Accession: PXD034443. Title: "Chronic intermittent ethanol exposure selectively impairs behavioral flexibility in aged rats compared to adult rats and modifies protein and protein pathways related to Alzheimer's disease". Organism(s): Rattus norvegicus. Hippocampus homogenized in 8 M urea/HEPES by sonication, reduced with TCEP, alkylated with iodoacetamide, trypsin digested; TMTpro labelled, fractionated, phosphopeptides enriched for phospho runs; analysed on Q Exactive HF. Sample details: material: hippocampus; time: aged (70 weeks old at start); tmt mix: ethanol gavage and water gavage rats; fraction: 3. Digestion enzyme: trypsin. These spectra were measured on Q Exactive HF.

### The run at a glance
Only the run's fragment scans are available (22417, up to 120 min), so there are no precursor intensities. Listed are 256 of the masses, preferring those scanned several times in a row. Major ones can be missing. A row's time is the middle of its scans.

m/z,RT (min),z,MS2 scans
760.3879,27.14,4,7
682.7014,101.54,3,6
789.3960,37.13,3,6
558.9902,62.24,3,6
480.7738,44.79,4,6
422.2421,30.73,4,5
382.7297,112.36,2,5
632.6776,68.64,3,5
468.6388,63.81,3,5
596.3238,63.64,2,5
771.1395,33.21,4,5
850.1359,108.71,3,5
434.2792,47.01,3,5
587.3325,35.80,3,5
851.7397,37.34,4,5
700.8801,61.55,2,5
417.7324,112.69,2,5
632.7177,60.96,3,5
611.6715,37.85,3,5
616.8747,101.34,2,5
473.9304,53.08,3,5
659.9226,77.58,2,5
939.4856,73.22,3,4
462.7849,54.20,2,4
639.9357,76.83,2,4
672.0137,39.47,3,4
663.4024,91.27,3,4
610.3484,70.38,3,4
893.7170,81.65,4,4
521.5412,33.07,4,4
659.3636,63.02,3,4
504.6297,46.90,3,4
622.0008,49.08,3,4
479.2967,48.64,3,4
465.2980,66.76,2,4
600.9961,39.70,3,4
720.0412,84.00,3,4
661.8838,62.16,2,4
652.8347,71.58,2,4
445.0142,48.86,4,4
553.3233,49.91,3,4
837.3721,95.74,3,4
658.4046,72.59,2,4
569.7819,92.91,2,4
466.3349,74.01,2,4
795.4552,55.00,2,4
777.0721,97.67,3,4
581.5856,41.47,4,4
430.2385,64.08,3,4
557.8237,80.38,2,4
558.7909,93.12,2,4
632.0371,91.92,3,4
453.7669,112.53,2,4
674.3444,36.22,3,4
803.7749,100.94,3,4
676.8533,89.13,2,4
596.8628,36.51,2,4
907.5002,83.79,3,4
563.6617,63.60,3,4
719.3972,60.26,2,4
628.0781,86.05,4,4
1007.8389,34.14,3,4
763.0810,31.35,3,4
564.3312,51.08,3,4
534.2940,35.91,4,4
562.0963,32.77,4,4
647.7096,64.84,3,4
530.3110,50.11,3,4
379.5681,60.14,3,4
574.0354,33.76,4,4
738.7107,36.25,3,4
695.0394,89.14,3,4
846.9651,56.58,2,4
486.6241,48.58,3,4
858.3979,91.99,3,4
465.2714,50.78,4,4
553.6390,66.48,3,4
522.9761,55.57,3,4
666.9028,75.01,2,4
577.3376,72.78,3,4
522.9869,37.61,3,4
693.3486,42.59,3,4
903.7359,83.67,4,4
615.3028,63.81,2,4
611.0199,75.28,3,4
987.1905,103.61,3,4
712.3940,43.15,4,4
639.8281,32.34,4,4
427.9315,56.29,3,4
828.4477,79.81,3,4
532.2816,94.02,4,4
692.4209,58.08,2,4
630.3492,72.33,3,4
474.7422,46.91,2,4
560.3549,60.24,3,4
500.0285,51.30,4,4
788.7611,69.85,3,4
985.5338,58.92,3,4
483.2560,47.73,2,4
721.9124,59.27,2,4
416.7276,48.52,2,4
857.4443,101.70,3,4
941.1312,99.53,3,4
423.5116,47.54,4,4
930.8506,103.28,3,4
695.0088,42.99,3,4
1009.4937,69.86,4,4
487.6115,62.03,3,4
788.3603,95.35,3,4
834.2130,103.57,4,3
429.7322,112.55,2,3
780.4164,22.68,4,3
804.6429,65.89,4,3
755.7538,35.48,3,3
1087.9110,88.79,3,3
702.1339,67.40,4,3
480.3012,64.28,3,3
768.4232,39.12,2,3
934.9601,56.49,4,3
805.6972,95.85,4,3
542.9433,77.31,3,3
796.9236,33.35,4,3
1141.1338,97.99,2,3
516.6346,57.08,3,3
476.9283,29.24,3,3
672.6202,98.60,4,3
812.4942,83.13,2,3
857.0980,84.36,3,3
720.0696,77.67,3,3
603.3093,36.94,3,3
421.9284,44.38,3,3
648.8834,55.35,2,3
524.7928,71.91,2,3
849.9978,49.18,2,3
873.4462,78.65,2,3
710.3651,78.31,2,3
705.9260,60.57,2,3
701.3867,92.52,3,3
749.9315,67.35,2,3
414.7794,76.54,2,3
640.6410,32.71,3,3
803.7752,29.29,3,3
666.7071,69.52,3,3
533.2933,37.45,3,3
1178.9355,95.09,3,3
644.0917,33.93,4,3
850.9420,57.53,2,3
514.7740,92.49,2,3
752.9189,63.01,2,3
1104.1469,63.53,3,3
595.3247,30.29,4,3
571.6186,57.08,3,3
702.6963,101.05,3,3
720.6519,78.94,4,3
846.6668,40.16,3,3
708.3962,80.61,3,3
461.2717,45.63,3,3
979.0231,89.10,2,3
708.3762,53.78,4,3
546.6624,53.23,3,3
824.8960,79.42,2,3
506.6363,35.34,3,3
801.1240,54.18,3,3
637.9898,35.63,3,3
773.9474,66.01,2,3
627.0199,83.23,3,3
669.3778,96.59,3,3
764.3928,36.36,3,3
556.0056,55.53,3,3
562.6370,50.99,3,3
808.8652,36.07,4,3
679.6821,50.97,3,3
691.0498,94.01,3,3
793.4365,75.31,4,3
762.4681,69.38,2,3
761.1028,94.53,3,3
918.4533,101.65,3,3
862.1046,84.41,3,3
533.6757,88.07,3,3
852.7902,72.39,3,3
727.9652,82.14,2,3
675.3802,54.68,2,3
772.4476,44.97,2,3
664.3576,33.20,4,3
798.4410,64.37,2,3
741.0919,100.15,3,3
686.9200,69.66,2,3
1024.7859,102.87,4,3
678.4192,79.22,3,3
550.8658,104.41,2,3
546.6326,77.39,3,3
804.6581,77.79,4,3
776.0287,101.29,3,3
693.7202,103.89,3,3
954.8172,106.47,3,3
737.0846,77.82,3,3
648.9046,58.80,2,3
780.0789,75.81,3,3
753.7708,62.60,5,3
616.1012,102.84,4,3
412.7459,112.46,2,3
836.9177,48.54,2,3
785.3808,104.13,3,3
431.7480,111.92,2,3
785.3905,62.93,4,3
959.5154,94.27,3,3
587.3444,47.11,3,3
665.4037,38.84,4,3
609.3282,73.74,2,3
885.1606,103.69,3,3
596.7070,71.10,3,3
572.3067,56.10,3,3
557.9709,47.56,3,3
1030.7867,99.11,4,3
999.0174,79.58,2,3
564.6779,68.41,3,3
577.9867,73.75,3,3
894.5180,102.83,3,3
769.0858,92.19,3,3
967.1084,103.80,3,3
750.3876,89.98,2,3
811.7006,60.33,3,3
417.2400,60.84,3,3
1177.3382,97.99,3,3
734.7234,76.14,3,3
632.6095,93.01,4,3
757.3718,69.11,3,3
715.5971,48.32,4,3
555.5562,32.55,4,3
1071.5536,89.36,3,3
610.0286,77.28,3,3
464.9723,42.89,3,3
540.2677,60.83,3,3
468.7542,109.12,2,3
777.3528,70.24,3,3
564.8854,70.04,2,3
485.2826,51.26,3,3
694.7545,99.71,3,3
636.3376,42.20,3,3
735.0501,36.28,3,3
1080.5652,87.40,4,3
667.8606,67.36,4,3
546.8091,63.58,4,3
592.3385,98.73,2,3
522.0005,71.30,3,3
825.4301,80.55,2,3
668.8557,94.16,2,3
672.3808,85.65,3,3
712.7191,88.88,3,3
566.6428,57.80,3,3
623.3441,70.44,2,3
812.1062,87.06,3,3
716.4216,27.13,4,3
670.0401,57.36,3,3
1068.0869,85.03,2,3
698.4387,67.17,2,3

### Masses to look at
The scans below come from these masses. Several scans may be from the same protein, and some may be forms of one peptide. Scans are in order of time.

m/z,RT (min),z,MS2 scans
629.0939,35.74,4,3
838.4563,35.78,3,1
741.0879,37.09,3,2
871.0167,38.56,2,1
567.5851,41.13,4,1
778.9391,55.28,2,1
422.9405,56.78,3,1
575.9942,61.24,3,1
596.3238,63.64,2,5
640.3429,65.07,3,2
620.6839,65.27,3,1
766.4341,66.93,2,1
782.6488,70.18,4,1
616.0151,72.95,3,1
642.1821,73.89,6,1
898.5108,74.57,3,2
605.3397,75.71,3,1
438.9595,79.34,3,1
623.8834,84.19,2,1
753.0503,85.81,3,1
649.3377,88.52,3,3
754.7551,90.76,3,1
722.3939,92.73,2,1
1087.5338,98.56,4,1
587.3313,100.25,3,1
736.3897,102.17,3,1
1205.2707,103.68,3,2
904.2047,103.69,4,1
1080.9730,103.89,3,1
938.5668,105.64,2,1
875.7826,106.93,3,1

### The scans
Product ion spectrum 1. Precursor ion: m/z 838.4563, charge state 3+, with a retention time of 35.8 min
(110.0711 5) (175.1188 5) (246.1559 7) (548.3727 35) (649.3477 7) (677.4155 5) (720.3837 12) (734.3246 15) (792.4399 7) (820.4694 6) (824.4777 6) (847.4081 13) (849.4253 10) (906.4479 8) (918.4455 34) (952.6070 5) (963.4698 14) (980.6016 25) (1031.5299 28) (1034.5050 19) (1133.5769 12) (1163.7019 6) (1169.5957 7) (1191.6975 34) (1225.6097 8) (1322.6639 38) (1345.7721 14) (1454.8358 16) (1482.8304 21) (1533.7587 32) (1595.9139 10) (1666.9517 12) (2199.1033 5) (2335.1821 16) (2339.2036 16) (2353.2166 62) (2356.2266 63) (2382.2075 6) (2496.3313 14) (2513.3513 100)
Possible sequences:
1. (tmtpro)-NK(tmtpro)EPNPGHLAIAQC(cam)EAR 99%
Source protein: NAD-dependent protein deacylase sirtuin-5, mitochondrial (Sirt5, Q68FX9)
Ions assigned:
mz,ion
175.1188,y1
246.1559,y2
734.3246,y6
847.4081,y7
918.4455,y8
1031.5299,y9
1225.6097,y11
1322.6639,y12
1533.7587,y14
980.6016,b3
1191.6975,b5
1345.7721,b7
1482.8304,b8
1595.9139,b9
1666.9517,b10
952.6070,a3
1163.7019,a5
1454.8358,a8
2513.3513,precursor
110.0711,immonium H

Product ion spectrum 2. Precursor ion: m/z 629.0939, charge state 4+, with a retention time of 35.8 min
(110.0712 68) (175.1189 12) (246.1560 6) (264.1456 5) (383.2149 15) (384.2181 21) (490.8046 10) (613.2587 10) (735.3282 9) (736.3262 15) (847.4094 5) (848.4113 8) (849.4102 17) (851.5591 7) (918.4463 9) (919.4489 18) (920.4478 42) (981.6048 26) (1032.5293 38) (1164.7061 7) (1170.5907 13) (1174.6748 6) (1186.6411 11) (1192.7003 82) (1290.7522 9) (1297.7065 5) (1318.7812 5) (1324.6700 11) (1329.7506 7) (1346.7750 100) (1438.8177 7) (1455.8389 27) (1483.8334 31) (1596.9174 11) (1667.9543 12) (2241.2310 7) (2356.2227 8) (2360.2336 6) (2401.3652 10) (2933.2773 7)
The same neutral mass as scan 1, at another charge and at about the same time. The peaks in common include scan 1's y1, y2, y7 and y8.
Possible sequences:
1. (tmtpro)-NK(tmtpro)EPNPGHLAIAQC(cam)EAR 90%
Source protein: NAD-dependent protein deacylase sirtuin-5, mitochondrial (Sirt5, Q68FX9)
Ions assigned:
mz,ion
175.1189,y1
246.1560,y2
847.4094,y7
918.4463,y8
851.5591,b2
490.8046,b3^2
1174.6748,b5-17
110.0712,immonium H

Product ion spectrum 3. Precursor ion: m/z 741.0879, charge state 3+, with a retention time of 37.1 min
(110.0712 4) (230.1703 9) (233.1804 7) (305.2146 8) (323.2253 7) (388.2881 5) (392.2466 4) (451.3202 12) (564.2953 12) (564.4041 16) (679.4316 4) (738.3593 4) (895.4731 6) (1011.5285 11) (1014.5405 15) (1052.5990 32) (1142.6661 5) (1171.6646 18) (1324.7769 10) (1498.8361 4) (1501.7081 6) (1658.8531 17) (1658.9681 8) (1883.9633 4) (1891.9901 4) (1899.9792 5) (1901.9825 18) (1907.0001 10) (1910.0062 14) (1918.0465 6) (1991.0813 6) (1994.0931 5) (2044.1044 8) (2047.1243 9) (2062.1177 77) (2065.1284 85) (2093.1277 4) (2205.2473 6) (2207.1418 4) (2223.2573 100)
Possible sequences:
1. (tmtpro)-SGN(deam)SSK(tmtpro)PSSTDLK(tmtpro) 90%
Source protein: Ras-related protein Rab-13 (Rab13, P35286)
Ions assigned:
mz,ion
451.3202,y1
564.4041,y2
679.4316,y3
392.2466,b1
564.2953,b3
738.3593,b5
305.2146,intact tag

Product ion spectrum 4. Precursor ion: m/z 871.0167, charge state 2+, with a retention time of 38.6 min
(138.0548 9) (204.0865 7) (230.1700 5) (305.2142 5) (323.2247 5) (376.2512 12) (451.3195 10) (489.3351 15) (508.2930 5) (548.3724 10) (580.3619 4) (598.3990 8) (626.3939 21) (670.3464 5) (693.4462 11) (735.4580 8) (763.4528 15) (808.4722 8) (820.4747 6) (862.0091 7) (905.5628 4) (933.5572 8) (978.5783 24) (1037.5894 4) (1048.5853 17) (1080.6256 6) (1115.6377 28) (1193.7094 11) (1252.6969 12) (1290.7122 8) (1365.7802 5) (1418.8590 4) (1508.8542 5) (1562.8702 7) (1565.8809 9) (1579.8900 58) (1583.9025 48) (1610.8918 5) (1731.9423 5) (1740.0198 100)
Possible sequences:
1. (tmtpro)-ALHHGIDLEK(tmtpro) 99%
Source protein: Aspartate--tRNA ligase, cytoplasmic (Dars1, P15178)
Ions assigned:
mz,ion
451.3195,y1
580.3619,y2
693.4462,y3
808.4722,y4
978.5783,y6
1115.6377,y7
1252.6969,y8
1365.7802,y9
376.2512,b1
489.3351,b2
626.3939,b3
763.4528,b4
820.4747,b5
933.5572,b6
1048.5853,b7
1290.7122,b9
598.3990,a3
735.4580,a4
905.5628,a6
862.0091,precursor-18^2
305.2142,intact tag

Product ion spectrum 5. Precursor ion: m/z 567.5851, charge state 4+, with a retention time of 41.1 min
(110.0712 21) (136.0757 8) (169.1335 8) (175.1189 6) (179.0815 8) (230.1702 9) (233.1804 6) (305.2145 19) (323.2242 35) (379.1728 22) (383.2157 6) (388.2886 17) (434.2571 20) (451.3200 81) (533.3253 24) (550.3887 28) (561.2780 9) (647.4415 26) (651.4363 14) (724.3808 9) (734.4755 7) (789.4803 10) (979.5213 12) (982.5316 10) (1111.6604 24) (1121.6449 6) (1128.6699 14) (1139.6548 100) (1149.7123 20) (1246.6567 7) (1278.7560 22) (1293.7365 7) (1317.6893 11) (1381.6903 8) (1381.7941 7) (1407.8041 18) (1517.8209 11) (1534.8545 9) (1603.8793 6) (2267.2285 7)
Possible sequences:
1. (tmtpro)-EESGK(tmtpro)P(ox)GAHVTVK(tmtpro) 70%
2. (tmtpro)-EESGK(tmtpro)PGAH(ox)VTVK(tmtpro) 5%
Source protein: Heterogeneous nuclear ribonucleoproteins A2/B1 (Hnrnpa2b1, A7VJC2), if the peptide is right
Ions assigned (best match):
mz,ion
451.3200,y1
550.3887,y2
651.4363,y3
1128.6699,y8
434.2571,b1
1139.6548,b5
1517.8209,b9
1121.6449,b5-18
1111.6604,a5
379.1728,int. P(ox)GAH
110.0712,immonium H
305.2145,intact tag

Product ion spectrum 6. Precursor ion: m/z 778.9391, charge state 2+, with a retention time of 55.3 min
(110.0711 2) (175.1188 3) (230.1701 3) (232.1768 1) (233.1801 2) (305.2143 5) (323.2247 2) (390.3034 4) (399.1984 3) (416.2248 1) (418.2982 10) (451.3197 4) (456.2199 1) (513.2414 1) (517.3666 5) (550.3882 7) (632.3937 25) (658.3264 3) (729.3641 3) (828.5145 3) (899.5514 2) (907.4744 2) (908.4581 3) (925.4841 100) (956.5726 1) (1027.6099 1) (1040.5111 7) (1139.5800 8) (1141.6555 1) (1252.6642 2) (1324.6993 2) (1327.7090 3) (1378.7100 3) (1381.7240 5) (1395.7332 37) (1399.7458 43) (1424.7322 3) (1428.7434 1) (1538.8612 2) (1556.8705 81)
Possible sequences:
1. (tmtpro)-LVDPVAGAGGPGSR 99%
Source protein: CD2 antigen cytoplasmic tail-binding protein 2 (Cd2bp2, F7FJA7)
Ions assigned:
mz,ion
175.1188,y1
416.2248,y4
658.3264,y8
729.3641,y9
925.4841,y11
1040.5111,y12
1139.5800,y13
418.2982,b1
517.3666,b2
632.3937,b3
828.5145,b5
899.5514,b6
956.5726,b7
1027.6099,b8
1141.6555,b10
399.1984,y4-17
456.2199,y5-17
513.2414,y6-17
907.4744,y11-18
908.4581,y11-17
390.3034,a1
1556.8705,precursor
305.2143,intact tag

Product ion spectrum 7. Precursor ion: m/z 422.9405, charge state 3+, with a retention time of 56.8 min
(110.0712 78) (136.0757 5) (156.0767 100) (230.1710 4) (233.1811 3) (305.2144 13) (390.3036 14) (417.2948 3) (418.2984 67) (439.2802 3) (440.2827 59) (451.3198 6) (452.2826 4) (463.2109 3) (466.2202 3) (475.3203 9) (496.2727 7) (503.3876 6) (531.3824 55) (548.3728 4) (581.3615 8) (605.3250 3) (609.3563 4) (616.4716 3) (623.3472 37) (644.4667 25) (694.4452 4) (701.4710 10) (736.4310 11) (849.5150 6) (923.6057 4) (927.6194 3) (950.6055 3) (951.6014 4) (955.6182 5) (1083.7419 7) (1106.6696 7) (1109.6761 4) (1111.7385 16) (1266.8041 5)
Possible sequences: no peptide assigned

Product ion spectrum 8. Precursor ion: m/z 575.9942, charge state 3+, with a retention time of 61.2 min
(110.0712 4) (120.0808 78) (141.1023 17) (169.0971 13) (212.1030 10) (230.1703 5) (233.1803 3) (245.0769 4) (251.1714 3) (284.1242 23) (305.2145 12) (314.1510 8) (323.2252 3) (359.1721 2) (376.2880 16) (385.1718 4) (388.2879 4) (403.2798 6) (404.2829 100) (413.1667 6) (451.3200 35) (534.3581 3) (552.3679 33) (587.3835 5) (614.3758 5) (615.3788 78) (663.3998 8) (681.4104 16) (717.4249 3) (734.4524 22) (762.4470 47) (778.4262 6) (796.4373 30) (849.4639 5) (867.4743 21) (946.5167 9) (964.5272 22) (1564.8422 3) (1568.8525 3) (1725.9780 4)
Possible sequences:
1. (tmtpro)-VPNFPADETK(tmtpro) 99%
Source protein: Glutamine--tRNA ligase (Qars1, Q66H61)
Ions assigned:
mz,ion
451.3200,y1
552.3679,y2
681.4104,y3
796.4373,y4
867.4743,y5
964.5272,y6
404.2829,b1
615.3788,b3
762.4470,b4
534.3581,y2-18
663.3998,y3-18
778.4262,y4-18
849.4639,y5-18
946.5167,y6-18
376.2880,a1
587.3835,a3
734.4524,a4
1725.9780,precursor
141.1023,int. PA-28
169.0971,int. PA
212.1030,int. PN
245.0769,int. DE
284.1242,int. PAD
359.1721,int. PNF
413.1667,int. PADE
120.0808,immonium F
305.2145,intact tag

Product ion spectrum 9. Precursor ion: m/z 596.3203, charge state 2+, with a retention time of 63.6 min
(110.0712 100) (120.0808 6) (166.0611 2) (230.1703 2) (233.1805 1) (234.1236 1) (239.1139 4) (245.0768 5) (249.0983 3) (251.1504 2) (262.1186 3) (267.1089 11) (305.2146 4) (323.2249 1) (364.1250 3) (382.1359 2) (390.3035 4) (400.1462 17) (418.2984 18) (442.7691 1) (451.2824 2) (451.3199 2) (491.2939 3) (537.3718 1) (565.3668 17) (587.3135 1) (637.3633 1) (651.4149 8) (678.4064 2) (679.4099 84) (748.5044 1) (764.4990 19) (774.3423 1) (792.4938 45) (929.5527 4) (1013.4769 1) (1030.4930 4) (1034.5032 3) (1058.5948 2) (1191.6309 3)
Possible sequences:
1. (tmtpro)-LFNIHED 99%
Source protein: Apoptosis-inducing factor 1, mitochondrial (Aifm1, Q9JM53)
Ions assigned:
mz,ion
400.1462,y3
774.3423,y6
418.2984,b1
565.3668,b2
679.4099,b3
792.4938,b4
929.5527,b5
1058.5948,b6
245.0768,y2-18
382.1359,y3-18
390.3035,a1
537.3718,a2
651.4149,a3
764.4990,a4
587.3135,precursor-18^2
1191.6309,precursor
234.1236,int. FN-28
239.1139,int. HE-28
249.0983,int. HE-18
251.1504,int. IH
262.1186,int. FN
267.1089,int. HE
110.0712,immonium H
120.0808,immonium F
305.2146,intact tag

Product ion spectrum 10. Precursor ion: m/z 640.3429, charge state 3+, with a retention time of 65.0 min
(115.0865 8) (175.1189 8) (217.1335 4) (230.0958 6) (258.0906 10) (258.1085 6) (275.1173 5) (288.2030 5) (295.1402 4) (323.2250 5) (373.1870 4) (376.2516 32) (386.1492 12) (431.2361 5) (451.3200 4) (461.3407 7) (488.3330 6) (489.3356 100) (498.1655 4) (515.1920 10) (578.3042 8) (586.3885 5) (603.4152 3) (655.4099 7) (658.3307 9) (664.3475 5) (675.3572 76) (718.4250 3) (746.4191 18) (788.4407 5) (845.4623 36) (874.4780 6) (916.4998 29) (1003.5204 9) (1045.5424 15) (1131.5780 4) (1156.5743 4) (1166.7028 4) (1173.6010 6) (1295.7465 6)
Possible sequences:
1. (tmtpro)-AIPC(cam)QEAGLPFQQR 99%
Source protein: MAGUK p55 subfamily member 3 (Mpp3, O88954)
Ions assigned:
mz,ion
175.1189,y1
431.2361,y3
578.3042,y4
675.3572,y5
788.4407,y6
845.4623,y7
916.4998,y8
1045.5424,y9
1173.6010,y10
376.2516,b1
489.3356,b2
586.3885,b3
746.4191,b4
874.4780,b5
1003.5204,b6
1131.5780,b8
658.3307,y5-17
1156.5743,y10-17
461.3407,a2
718.4250,a4
230.0958,int. PC(cam)-28
258.0906,int. PC(cam)
258.1085,int. QE
373.1870,int. PFQ
386.1492,int. PC(cam)Q
515.1920,int. PC(cam)QE

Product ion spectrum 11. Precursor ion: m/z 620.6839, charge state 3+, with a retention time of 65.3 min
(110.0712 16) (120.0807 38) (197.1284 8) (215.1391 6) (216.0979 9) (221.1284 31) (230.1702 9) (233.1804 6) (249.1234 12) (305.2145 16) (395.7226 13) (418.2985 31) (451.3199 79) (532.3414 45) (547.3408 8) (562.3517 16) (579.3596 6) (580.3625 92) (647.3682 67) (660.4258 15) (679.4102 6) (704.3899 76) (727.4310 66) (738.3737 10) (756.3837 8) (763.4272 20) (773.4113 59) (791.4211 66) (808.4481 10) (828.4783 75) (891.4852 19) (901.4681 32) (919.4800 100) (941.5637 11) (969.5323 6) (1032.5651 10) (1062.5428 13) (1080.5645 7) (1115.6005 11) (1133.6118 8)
Possible sequences:
1. (tmtpro)-LNDGSQITFEK(tmtpro) 99%
Source protein: Apoptosis-inducing factor 1, mitochondrial (Aifm1, Q9JM53)
Ions assigned:
mz,ion
451.3199,y1
580.3625,y2
727.4310,y3
828.4783,y4
941.5637,y5
418.2985,b1
532.3414,b2
647.3682,b3
704.3899,b4
791.4211,b5
919.4800,b6
1032.5651,b7
1133.6118,b8
562.3517,y2-18
773.4113,b5-18
901.4681,b6-18
1115.6005,b8-18
763.4272,a5
891.4852,a6
197.1284,int. IT-18
215.1391,int. IT
216.0979,int. SQ
221.1284,int. TF-28
249.1234,int. TF
120.0807,immonium F
305.2145,intact tag

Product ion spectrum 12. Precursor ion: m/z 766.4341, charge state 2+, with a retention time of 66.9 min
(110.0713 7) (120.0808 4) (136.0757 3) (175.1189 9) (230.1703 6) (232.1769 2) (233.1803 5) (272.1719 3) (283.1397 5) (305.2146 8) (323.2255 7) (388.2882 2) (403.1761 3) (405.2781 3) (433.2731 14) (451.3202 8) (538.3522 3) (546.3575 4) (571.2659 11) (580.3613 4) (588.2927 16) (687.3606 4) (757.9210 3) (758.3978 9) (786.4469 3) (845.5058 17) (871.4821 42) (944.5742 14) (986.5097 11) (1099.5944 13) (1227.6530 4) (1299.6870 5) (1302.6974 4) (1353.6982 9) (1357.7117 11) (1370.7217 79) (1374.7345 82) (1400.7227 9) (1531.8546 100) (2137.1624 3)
Possible sequences:
1. (tmtpro)-QIDIAVPANMR 99%
Source protein: Persulfide dioxygenase ETHE1, mitochondrial (Ethe1, A6J903)
Ions assigned:
mz,ion
175.1189,y1
588.2927,y5
687.3606,y6
758.3978,y7
871.4821,y8
986.5097,y9
1099.5944,y10
433.2731,b1
546.3575,b2
845.5058,b5
944.5742,b6
403.1761,y3-17
571.2659,y5-17
405.2781,a1
757.9210,precursor-17^2
1531.8546,precursor
283.1397,int. PAN
305.2146,intact tag

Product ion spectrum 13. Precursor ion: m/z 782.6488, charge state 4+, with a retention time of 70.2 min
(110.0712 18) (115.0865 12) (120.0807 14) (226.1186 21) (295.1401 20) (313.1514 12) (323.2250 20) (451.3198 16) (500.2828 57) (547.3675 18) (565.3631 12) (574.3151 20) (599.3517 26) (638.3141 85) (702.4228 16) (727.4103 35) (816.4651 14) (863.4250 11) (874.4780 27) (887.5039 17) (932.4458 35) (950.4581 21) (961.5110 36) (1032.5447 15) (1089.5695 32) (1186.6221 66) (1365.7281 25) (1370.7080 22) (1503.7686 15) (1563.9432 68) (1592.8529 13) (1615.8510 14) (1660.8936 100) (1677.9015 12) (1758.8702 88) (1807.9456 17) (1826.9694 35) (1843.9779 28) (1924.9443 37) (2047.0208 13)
Possible sequences:
1. (tmtpro)-M(ox)ADPQSIQESQNLSMFLANHNK(tmtpro) 99%
Source protein: a variant or close relative of Cytoplasmic FMR1-interacting protein (Cyfip2, A0A0G2JT63)
Ions assigned:
mz,ion
451.3198,y1
565.3631,y2
702.4228,y3
816.4651,y4
887.5039,y5
1365.7281,y9
1592.8529,y11
574.3151,y12^3
1807.9456,y13
1089.5695,y16^2
638.3141,b3
863.4250,b5
950.4581,b6
2047.0208,y15-18
932.4458,b6-18
295.1401,int. PQS-18
313.1514,int. PQS
110.0712,immonium H
120.0807,immonium F

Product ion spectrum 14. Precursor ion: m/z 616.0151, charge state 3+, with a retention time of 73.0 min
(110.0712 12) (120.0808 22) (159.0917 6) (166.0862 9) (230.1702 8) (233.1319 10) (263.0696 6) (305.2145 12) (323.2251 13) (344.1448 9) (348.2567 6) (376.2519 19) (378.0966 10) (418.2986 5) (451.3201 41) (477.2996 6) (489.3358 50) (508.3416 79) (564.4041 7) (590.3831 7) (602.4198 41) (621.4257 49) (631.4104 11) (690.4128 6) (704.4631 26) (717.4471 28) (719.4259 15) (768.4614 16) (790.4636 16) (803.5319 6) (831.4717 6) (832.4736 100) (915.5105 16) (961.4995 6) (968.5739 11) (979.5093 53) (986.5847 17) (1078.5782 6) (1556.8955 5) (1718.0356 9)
Possible sequences:
1. (tmtpro)-AILDDM(ox)VM(ox)LGK(tmtpro) 99%
Source protein: Long-chain-fatty-acid--CoA ligase 6 (Acsl6, P33124)
Ions assigned:
mz,ion
451.3201,y1
508.3416,y2
621.4257,y3
768.4614,y4
376.2519,b1
489.3358,b2
602.4198,b3
717.4471,b4
832.4736,b5
979.5093,b6
1078.5782,b7
704.4631,y4-64
803.5319,y5-64
915.5105,b6-64
961.4995,b6-18
348.2567,a1
263.0696,int. DM(ox)
344.1448,int. LDD
378.0966,int. DDM(ox)
305.2145,intact tag

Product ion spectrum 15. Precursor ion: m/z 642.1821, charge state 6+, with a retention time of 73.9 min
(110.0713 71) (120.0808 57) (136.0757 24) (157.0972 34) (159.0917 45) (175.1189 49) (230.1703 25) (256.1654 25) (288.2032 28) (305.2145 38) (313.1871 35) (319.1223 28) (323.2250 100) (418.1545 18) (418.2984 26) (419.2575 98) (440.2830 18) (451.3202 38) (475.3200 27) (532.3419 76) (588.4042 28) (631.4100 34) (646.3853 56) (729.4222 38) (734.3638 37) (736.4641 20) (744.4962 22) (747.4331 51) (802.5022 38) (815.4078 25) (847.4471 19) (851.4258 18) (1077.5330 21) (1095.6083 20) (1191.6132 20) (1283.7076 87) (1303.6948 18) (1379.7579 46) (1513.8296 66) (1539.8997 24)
Possible sequences: no reliable match

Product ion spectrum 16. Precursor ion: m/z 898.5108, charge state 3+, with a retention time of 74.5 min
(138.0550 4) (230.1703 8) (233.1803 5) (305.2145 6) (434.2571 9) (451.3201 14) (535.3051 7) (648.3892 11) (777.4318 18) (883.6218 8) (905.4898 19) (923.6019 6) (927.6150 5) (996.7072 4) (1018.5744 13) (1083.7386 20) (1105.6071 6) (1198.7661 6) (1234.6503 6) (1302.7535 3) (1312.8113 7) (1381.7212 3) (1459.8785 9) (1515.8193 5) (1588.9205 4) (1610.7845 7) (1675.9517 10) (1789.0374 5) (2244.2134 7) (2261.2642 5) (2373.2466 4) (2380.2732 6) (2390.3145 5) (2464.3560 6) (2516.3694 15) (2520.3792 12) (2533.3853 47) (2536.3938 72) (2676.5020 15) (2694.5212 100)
Possible sequences:
1. (tmtpro)-ETLEQLSEFNDSLK(tmtpro)K(tmtpro) 99%
Source protein: Protein LZIC (Lzic, Q5PQN7)
Ions assigned:
mz,ion
451.3201,y1
883.6218,y2
996.7072,y3
1083.7386,y4
1198.7661,y5
1312.8113,y6
1459.8785,y7
1588.9205,y8
1675.9517,y9
1789.0374,y10
434.2571,b1
535.3051,b2
648.3892,b3
777.4318,b4
905.4898,b5
1018.5744,b6
1105.6071,b7
1234.6503,b8
1381.7212,b9
1610.7845,b11
305.2145,intact tag

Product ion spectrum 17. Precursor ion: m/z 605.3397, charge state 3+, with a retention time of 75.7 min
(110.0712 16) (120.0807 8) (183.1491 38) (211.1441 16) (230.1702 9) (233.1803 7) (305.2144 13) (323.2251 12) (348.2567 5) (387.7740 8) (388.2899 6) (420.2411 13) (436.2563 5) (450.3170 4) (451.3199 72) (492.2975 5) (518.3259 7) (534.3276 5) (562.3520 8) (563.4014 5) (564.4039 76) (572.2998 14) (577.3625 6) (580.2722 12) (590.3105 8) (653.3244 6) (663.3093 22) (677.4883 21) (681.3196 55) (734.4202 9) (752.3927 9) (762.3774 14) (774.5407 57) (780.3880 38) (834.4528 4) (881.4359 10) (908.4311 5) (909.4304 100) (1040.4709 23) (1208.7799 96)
Possible sequences:
1. (tmtpro)-DC(cam)TVEMPILK(tmtpro) 99%
Source protein: C-terminal-binding protein 1 (Ctbp1, Q9Z2F5) (or a close relative)
Ions assigned:
mz,ion
451.3199,y1
564.4039,y2
677.4883,y3
774.5407,y4
387.7740,y4^2
420.2411,b1
580.2722,b2
681.3196,b3
780.3880,b4
909.4304,b5
1040.4709,b6
663.3093,b3-18
762.3774,b4-18
653.3244,a3
752.3927,a4
881.4359,a5
183.1491,int. PI-28
211.1441,int. PI
305.2144,intact tag

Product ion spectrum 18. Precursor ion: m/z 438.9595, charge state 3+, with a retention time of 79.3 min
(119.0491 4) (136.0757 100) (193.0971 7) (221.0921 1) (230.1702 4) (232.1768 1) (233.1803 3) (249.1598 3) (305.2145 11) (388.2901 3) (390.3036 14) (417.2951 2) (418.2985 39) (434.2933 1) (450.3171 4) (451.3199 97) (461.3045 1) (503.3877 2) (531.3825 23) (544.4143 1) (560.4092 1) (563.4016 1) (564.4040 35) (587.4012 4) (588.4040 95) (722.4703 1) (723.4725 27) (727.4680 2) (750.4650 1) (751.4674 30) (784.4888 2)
Possible sequences: no peptide assigned

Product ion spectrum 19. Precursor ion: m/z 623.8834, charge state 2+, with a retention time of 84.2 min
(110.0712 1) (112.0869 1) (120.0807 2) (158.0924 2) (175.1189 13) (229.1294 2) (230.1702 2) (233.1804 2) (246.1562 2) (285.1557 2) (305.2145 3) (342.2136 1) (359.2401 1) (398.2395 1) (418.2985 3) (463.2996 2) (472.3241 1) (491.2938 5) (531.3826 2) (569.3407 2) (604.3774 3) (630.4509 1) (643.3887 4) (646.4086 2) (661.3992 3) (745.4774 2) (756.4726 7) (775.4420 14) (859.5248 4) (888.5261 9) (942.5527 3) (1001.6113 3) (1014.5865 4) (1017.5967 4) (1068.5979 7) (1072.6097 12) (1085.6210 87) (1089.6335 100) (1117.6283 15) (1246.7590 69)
Possible sequences:
1. (tmtpro)-WLGNLLAR 99%
Source protein: Pre-mRNA-processing-splicing factor 8 (Prpf8, G3V6H2)
Ions assigned:
mz,ion
175.1189,y1
246.1562,y2
359.2401,y3
472.3241,y4
643.3887,y6
756.4726,y7
491.2938,b1
604.3774,b2
661.3992,b3
775.4420,b4
888.5261,b5
1001.6113,b6
158.0924,y1-17
229.1294,y2-17
342.2136,y3-17
569.3407,y5-17
463.2996,a1
1246.7590,precursor
112.0869,immonium R-17
305.2145,intact tag

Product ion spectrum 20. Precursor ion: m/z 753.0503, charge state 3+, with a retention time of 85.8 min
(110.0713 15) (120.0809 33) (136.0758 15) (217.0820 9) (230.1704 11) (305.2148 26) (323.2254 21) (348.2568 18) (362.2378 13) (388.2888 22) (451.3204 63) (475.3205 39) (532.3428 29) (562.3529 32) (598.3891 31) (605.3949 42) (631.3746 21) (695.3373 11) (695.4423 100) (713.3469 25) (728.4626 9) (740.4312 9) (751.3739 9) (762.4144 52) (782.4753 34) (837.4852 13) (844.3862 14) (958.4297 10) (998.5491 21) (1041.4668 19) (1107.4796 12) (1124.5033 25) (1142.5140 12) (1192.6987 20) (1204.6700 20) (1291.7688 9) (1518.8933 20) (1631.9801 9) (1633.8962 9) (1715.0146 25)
Possible sequences:
1. (tmtpro)-GISC(triox)MNTTVSESPFK(tmtpro) 90%
Source protein: inorganic diphosphatase (Ppa1, Q499R7)
Ions assigned:
mz,ion
451.3204,y1
598.3891,y2
695.4423,y3
782.4753,y4
998.5491,y6
362.2378,b1
475.3205,b2
562.3529,b3
713.3469,b4
844.3862,b5
958.4297,b6
695.3373,b4-18
1041.4668,b7-18
1142.5140,b8-18
217.0820,int. SE
120.0809,immonium F
305.2148,intact tag

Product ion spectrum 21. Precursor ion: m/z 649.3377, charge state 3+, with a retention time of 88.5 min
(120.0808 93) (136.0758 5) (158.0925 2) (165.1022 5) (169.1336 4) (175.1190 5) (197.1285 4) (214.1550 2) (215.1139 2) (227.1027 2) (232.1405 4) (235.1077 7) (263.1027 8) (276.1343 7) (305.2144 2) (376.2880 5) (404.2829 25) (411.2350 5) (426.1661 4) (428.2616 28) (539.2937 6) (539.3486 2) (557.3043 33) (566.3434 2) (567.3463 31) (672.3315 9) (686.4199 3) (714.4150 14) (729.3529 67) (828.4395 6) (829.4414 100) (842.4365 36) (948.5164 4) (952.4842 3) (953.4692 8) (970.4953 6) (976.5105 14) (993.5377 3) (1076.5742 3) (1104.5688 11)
Possible sequences:
1. (tmtpro)-VYFDFQIGDEPVGR 99%
Source protein: Peptidyl-prolyl cis-trans isomerase B (Ppib, P24368)
Ions assigned:
mz,ion
175.1190,y1
232.1405,y2
428.2616,y4
557.3043,y5
672.3315,y6
729.3529,y7
842.4365,y8
970.4953,y9
404.2829,b1
567.3463,b2
714.4150,b3
829.4414,b4
976.5105,b5
1104.5688,b6
158.0925,y1-17
215.1139,y2-17
411.2350,y4-17
539.2937,y5-18
952.4842,y9-18
953.4692,y9-17
376.2880,a1
539.3486,a2
686.4199,a3
948.5164,a5
1076.5742,a6
169.1336,int. PV-28
197.1285,int. PV
227.1027,int. EP
235.1077,int. FD-28
263.1027,int. FD
276.1343,int. FQ
426.1661,int. YFD
120.0808,immonium F
136.0758,immonium Y
305.2144,intact tag

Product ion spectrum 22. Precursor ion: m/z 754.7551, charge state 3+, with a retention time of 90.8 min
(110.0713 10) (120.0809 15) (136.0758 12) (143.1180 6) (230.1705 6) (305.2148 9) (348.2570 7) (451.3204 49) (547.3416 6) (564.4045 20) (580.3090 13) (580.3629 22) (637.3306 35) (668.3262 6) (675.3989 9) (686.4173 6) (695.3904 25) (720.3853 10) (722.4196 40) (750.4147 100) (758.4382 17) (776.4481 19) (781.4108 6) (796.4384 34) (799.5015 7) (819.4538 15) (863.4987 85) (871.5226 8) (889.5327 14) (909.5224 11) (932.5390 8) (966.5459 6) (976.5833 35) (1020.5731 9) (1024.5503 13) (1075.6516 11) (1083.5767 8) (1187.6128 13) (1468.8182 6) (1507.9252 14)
Possible sequences:
1. (tmtpro)-GAM(ox)GIILVYDITDEK(tmtpro) 99%
Source protein: Ras-related protein Rab-13 (Rab13, P35286)
Ions assigned:
mz,ion
451.3204,y1
580.3629,y2
695.3904,y3
796.4384,y4
909.5224,y5
1024.5503,y6
1187.6128,y7
580.3090,b3
637.3306,b4
750.4147,b5
863.4987,b6
976.5833,b7
1075.6516,b8
686.4173,b5-64
799.5015,b6-64
722.4196,a5
136.0758,immonium Y
305.2148,intact tag

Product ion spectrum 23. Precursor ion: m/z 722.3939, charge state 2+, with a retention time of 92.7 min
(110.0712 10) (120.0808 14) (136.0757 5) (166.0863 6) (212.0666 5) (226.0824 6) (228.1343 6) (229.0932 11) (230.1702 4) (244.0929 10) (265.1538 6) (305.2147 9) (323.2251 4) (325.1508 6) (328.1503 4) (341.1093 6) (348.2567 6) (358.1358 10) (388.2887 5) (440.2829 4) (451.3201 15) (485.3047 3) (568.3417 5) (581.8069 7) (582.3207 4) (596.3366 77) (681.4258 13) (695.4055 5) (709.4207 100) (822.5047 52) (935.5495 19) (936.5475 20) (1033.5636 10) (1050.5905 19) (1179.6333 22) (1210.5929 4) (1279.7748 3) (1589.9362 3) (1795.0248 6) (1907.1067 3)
Possible sequences:
1. (tmtpro)-YQILNNEVF 99%
Source protein: Cytoplasmic FMR1-interacting protein (Cyfip2, A0A0G2JT63)
Ions assigned:
mz,ion
166.0863,y1
265.1538,y2
596.3366,b2
709.4207,b3
822.5047,b4
936.5475,b5
1050.5905,b6
1179.6333,b7
1033.5636,b6-17
440.2829,a1
568.3417,a2
681.4258,a3
226.0824,int. NE-18
228.1343,int. LN
229.0932,int. NN
244.0929,int. NE
358.1358,int. NNE
120.0808,immonium F
136.0757,immonium Y
305.2147,intact tag

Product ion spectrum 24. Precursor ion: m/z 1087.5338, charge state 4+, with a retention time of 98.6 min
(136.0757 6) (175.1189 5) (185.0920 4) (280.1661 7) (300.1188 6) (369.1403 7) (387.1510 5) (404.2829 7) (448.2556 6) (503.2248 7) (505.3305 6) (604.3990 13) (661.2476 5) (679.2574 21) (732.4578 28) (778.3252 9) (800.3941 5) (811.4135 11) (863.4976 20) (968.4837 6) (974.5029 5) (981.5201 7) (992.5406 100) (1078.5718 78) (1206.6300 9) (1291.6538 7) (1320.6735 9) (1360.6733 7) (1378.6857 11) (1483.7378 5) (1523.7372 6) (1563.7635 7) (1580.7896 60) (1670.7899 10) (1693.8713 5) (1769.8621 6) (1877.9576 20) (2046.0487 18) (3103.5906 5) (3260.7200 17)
Possible sequences:
1. (tmtpro)-VTVQMEPSDSYEVLC(cam)C(cam)VPAPSLPYNQPGIC(cam)YTLVR 99%
Source protein: Coatomer subunit gamma (Copg2, A0ABK0L4I3)
Ions assigned:
mz,ion
175.1189,y1
811.4135,y6
981.5201,y8
1078.5718,y9
1206.6300,y10
1320.6735,y11
1483.7378,y12
1580.7896,y13
1693.8713,y14
1877.9576,y16
2046.0487,y18
404.2829,b1
505.3305,b2
604.3990,b3
732.4578,b4
863.4976,b5
992.5406,b6
1291.6538,b9
1378.6857,b10
1670.7899,b12
1769.8621,b13
1563.7635,y13-17
1360.6733,b10-18
1523.7372,b11-18
185.0920,int. PS
300.1188,int. PSD
387.1510,int. PSDS
503.2248,int. PYNQ
679.2574,int. PSDSYE
136.0757,immonium Y

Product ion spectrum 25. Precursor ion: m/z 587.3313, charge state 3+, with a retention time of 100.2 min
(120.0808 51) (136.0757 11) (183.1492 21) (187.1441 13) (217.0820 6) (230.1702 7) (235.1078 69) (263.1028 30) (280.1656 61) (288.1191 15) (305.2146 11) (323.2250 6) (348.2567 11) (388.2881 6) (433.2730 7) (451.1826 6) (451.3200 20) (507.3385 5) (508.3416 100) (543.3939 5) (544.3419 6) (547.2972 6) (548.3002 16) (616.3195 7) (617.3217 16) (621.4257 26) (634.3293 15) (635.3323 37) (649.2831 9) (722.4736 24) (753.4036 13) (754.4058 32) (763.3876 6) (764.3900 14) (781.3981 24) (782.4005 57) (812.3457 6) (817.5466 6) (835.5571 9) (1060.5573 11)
Possible sequences:
1. DFVSEAYLLTLGK(tmtpro) 70%
2. DFVSEAYLITLGK(tmtpro) 25%
Source protein: Cytoplasmic FMR1-interacting protein (Cyfip2, A0A0G2JT63)
Ions assigned (best match):
mz,ion
451.3200,y1
508.3416,y2
621.4257,y3
722.4736,y4
835.5571,y5
263.1028,b2
649.2831,b6
812.3457,b7
817.5466,y5-18
235.1078,a2
217.0820,int. SE
288.1191,int. SEA
451.1826,int. SEAY
120.0808,immonium F
136.0757,immonium Y
305.2146,intact tag

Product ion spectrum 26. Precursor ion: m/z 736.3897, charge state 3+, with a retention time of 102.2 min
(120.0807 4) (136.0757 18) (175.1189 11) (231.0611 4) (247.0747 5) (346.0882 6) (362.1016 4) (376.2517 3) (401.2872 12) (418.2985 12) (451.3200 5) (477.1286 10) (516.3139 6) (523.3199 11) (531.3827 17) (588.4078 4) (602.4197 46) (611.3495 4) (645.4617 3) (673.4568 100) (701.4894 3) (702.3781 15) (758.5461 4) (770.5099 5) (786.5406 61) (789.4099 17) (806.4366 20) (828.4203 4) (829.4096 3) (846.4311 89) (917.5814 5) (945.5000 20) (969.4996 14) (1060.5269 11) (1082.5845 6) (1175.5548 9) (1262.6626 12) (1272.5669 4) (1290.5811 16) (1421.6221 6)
Possible sequences:
1. (tmtpro)-LLAALMDDDVGSGEDLLR 99%
Source protein: Talin 2 (Tln2, D3ZA84)
Ions assigned:
mz,ion
175.1189,y1
401.2872,y3
516.3139,y4
702.3781,y6
789.4099,y7
846.4311,y8
945.5000,y9
1060.5269,y10
1175.5548,y11
1290.5811,y12
1421.6221,y13
418.2985,b1
531.3827,b2
602.4197,b3
673.4568,b4
786.5406,b5
917.5814,b6
1262.6626,b9
828.4203,y8-18
829.4096,y8-17
1272.5669,y12-18
645.4617,a4
758.5461,a5
231.0611,int. DD
247.0747,int. MD
346.0882,int. DDD
362.1016,int. MDD
477.1286,int. MDDD

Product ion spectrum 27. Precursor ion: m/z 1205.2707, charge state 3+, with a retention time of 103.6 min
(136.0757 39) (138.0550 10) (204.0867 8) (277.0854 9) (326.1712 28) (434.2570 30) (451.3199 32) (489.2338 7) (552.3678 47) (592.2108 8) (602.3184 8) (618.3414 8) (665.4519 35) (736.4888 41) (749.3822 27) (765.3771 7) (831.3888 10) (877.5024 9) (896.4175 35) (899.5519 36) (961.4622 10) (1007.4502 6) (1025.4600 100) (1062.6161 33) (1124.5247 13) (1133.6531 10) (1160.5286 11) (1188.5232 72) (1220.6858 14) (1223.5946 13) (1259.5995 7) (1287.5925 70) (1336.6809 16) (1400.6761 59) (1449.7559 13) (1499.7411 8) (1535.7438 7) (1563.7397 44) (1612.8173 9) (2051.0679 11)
Possible sequences:
1. (tmtpro)-EPSMM(ox)EYVLYPLDLYNDSAYYALTK(tmtpro) 80%
2. (tmtpro)-EPSM(ox)MEYVLYPLDLYNDSAYYALTK(tmtpro) 20%
Source protein: Cytoplasmic FMR1-interacting protein (Cyfip2, A0A0G2JT63)
Ions assigned (best match):
mz,ion
451.3199,y1
552.3678,y2
665.4519,y3
736.4888,y4
899.5519,y5
1062.6161,y6
1133.6531,y7
1220.6858,y8
1449.7559,y10
1612.8173,y11
2051.0679,y15
434.2570,b1
618.3414,b3
749.3822,b4
896.4175,b5
1025.4600,b6
1188.5232,b7
1287.5925,b8
1400.6761,b9
1563.7397,b10
961.4622,b6-64
1007.4502,b6-18
1124.5247,b7-64
1223.5946,b8-64
1336.6809,b9-64
1499.7411,b10-64
1160.5286,a7
1259.5995,a8
1535.7438,a10
277.0854,int. M(ox)E
326.1712,int. PLD
489.2338,int. YPLD
592.2108,int. PSMM(ox)E
602.3184,int. PLDLY
136.0757,immonium Y

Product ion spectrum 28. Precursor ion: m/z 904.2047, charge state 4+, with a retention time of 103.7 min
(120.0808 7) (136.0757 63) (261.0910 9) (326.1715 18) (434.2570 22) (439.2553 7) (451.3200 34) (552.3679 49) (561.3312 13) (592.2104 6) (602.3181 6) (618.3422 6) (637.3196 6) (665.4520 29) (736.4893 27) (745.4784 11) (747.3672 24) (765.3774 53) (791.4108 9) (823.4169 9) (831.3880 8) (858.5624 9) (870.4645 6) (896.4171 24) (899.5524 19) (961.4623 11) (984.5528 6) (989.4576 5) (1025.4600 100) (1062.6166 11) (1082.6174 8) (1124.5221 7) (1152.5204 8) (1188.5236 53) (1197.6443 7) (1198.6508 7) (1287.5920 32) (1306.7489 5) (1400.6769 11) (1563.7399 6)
Possible sequences:
1. (tmtpro)-EPSM(ox)MEYVLYPLDLYNDSAYYALTK(tmtpro) 99%
Source protein: Cytoplasmic FMR1-interacting protein (Cyfip2, A0A0G2JT63)
Ions assigned:
mz,ion
451.3200,y1
552.3679,y2
665.4520,y3
736.4893,y4
899.5524,y5
1062.6166,y6
434.2570,b1
618.3422,b3
765.3774,b4
896.4171,b5
1025.4600,b6
1188.5236,b7
1287.5920,b8
1400.6769,b9
1563.7399,b10
747.3672,b4-18
961.4623,b6-64
1124.5221,b7-64
261.0910,int. ME
326.1715,int. PLD
439.2553,int. PLDL
592.2104,int. PSM(ox)ME
602.3181,int. PLDLY
136.0757,immonium Y

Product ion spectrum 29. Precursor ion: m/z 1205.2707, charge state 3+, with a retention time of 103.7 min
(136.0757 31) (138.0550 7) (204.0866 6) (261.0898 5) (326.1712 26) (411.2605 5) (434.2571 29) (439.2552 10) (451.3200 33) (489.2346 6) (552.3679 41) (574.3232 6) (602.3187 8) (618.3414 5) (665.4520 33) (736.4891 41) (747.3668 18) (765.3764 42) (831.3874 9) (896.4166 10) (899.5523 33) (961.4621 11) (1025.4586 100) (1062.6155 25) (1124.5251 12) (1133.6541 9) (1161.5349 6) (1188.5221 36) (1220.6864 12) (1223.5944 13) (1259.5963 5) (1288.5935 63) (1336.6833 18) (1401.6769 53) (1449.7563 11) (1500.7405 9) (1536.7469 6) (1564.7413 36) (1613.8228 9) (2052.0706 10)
Same neutral mass as scan 28, in a different charge state and at about the same time. Shared peaks include that scan's b6, b7, y1, y2, y3, y4, y5 and y6.
Possible sequences:
1. (tmtpro)-EPSM(ox)MEYVLYPLDLYNDSAYYALTK(tmtpro) 99%
Source protein: Cytoplasmic FMR1-interacting protein (Cyfip2, A0A0G2JT63)
Ions assigned:
mz,ion
451.3200,y1
552.3679,y2
665.4520,y3
736.4891,y4
899.5523,y5
1062.6155,y6
1133.6541,y7
1220.6864,y8
1449.7563,y10
434.2571,b1
618.3414,b3
765.3764,b4
896.4166,b5
1025.4586,b6
1188.5221,b7
747.3668,b4-18
961.4621,b6-64
1124.5251,b7-64
1223.5944,b8-64
1336.6833,b9-64
261.0898,int. ME
326.1712,int. PLD
439.2552,int. PLDL
489.2346,int. YPLD
602.3187,int. PLDLY
136.0757,immonium Y

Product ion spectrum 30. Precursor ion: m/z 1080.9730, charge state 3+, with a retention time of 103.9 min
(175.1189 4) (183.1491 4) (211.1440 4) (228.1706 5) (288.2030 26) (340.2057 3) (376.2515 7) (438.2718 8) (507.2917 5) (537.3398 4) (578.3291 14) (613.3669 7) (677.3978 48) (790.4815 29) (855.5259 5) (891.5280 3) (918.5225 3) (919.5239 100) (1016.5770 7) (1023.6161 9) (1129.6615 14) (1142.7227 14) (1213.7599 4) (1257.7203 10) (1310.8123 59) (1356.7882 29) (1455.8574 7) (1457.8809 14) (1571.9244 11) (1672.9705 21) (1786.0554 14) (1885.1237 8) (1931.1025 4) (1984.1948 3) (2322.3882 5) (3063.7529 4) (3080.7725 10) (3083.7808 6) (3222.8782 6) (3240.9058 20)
Possible sequences:
1. (tmtpro)-AMAVLEPLQVVITNFPAPK(tmtpro)PLDIR 99%
Source protein: Glutamine--tRNA ligase (Qars1, Q66H61)
Ions assigned:
mz,ion
175.1189,y1
288.2030,y2
613.3669,y5
1142.7227,y7
1213.7599,y8
1310.8123,y9
1457.8809,y10
1571.9244,y11
1672.9705,y12
1786.0554,y13
1885.1237,y14
1984.1948,y15
2322.3882,y18
376.2515,b1
507.2917,b2
578.3291,b3
677.3978,b4
790.4815,b5
919.5239,b6
1016.5770,b7
1129.6615,b8
1257.7203,b9
1356.7882,b10
1455.8574,b11
1931.1025,b15
891.5280,a6
3240.9058,precursor
183.1491,int. PL-28
211.1440,int. PL
438.2718,int. PLQV
537.3398,int. PLQVV
855.5259,int. PK(tmtpro)PLD

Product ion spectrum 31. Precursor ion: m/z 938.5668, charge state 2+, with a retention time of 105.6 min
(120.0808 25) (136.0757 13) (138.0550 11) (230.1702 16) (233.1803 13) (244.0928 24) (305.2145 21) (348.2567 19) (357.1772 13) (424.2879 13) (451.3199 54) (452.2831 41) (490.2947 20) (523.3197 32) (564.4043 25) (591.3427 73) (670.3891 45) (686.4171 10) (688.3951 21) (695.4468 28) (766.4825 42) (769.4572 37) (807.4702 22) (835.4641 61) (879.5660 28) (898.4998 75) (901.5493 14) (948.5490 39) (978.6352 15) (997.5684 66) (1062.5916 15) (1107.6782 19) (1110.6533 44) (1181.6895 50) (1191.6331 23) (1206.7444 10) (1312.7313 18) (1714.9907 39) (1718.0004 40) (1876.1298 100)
Possible sequences:
1. (tmtpro)-FAFVEVIAMIK(tmtpro) 99%
Source protein: Cytoplasmic FMR1-interacting protein (Cyfip2, A0A0G2JT63)
Ions assigned:
mz,ion
451.3199,y1
564.4043,y2
695.4468,y3
766.4825,y4
879.5660,y5
978.6352,y6
1107.6782,y7
1206.7444,y8
452.2831,b1
523.3197,b2
670.3891,b3
769.4572,b4
898.4998,b5
997.5684,b6
1110.6533,b7
1181.6895,b8
1312.7313,b9
424.2879,a1
1876.1298,precursor
120.0808,immonium F
305.2145,intact tag

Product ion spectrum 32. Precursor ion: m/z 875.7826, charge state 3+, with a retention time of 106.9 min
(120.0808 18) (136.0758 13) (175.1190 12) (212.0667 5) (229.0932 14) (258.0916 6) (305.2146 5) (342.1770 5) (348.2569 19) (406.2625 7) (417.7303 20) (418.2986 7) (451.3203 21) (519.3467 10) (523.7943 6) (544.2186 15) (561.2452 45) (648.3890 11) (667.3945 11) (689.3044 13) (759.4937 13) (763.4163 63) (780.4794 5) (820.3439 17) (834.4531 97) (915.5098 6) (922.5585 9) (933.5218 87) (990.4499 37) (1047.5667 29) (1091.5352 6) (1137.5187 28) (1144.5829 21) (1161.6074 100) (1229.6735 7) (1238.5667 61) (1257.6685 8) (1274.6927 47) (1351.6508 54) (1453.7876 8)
Possible sequences:
1. (tmtpro)-TLEDAVNNIITFLGMQPC(cam)ER 99%
Source protein: Coatomer subunit gamma (Copg2, A0ABK0L4I3)
Ions assigned:
mz,ion
175.1190,y1
561.2452,y4
689.3044,y5
820.3439,y6
990.4499,y8
1137.5187,y9
1238.5667,y10
1351.6508,y11
406.2625,b1
519.3467,b2
648.3890,b3
763.4163,b4
834.4531,b5
933.5218,b6
1047.5667,b7
1161.6074,b8
1274.6927,b9
544.2186,y4-17
915.5098,b6-18
1144.5829,b8-17
1257.6685,b9-17
229.0932,int. NN
258.0916,int. PC(cam)
342.1770,int. NNI
120.0808,immonium F
305.2146,intact tag

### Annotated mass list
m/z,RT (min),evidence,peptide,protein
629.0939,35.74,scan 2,(tmtpro)-NK(tmtpro)EPNPGHLAIAQC(cam)EAR,Sirt5
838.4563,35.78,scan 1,(tmtpro)-NK(tmtpro)EPNPGHLAIAQC(cam)EAR,Sirt5
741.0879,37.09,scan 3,(tmtpro)-SGN(deam)SSK(tmtpro)PSSTDLK(tmtpro),Rab13
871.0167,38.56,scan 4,(tmtpro)-ALHHGIDLEK(tmtpro),Dars1
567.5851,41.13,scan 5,(tmtpro)-EESGK(tmtpro)P(ox)GAHVTVK(tmtpro) (uncertain),"Hnrnpa2b1, if the peptide is right"
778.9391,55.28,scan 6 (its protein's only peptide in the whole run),(tmtpro)-LVDPVAGAGGPGSR,Cd2bp2 (rests on one peptide)
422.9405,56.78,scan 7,unassigned,-
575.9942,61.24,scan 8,(tmtpro)-VPNFPADETK(tmtpro),Qars1
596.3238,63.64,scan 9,(tmtpro)-LFNIHED,Aifm1
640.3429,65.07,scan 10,(tmtpro)-AIPC(cam)QEAGLPFQQR,Mpp3
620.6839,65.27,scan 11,(tmtpro)-LNDGSQITFEK(tmtpro),Aifm1
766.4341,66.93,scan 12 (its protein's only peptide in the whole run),(tmtpro)-QIDIAVPANMR,Ethe1 (rests on one peptide)
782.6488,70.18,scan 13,(tmtpro)-M(ox)ADPQSIQESQNLSMFLANHNK(tmtpro),a variant or close relative of Cyfip2
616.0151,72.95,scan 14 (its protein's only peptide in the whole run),(tmtpro)-AILDDM(ox)VM(ox)LGK(tmtpro),Acsl6 (rests on one peptide)
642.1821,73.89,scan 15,unassigned,-
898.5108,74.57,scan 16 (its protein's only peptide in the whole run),(tmtpro)-ETLEQLSEFNDSLK(tmtpro)K(tmtpro),Lzic (rests on one peptide)
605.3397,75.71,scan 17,(tmtpro)-DC(cam)TVEMPILK(tmtpro),Ctbp1 (or a close relative)
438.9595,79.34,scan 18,unassigned,-
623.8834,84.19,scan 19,(tmtpro)-WLGNLLAR,Prpf8
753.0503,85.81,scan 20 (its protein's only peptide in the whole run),(tmtpro)-GISC(triox)MNTTVSESPFK(tmtpro),Ppa1 (rests on one peptide)
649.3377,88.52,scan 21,(tmtpro)-VYFDFQIGDEPVGR,Ppib
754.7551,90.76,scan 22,(tmtpro)-GAM(ox)GIILVYDITDEK(tmtpro),Rab13
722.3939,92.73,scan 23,(tmtpro)-YQILNNEVF,Cyfip2
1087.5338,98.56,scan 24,(tmtpro)-VTVQMEPSDSYEVLC(cam)C(cam)VPAPSLPYNQPGIC(cam)YTLVR,Copg2
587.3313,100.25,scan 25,DFVSEAYLLTLGK(tmtpro) (I or L uncertain),Cyfip2
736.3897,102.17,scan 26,(tmtpro)-LLAALMDDDVGSGEDLLR,Tln2
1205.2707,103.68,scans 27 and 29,(tmtpro)-EPSM(ox)MEYVLYPLDLYNDSAYYALTK(tmtpro),Cyfip2
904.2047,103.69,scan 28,(tmtpro)-EPSM(ox)MEYVLYPLDLYNDSAYYALTK(tmtpro),Cyfip2
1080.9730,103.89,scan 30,(tmtpro)-AMAVLEPLQVVITNFPAPK(tmtpro)PLDIR,Qars1
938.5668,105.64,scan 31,(tmtpro)-FAFVEVIAMIK(tmtpro),Cyfip2
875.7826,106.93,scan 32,(tmtpro)-TLEDAVNNIITFLGMQPC(cam)ER,Copg2

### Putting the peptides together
- Scans 3 and 22: 2 peptides of Ras-related protein Rab-13 (Rab13, P35286). These scans cover residues 80-94 and 178-190 of its 203 residues.
- Scans 8 and 30: 2 peptides of Glutamine--tRNA ligase (Qars1, Q66H61). These scans cover residues 568-601 of its 775 residues.
- Scans 9 and 11: 2 peptides of Apoptosis-inducing factor 1, mitochondrial (Aifm1, Q9JM53). These scans cover residues 244-254 and 606-612 of its 612 residues.
- Scans 13, 23, 25, 27, 28, 29 and 31: 5 peptides of Cytoplasmic FMR1-interacting protein (Cyfip2, A0A0G2JT63) or of its close relatives.
- Scans 24 and 32: 2 peptides of Coatomer subunit gamma (Copg2, A0ABK0L4I3). These scans cover residues 689-723 and 808-827 of its 886 residues.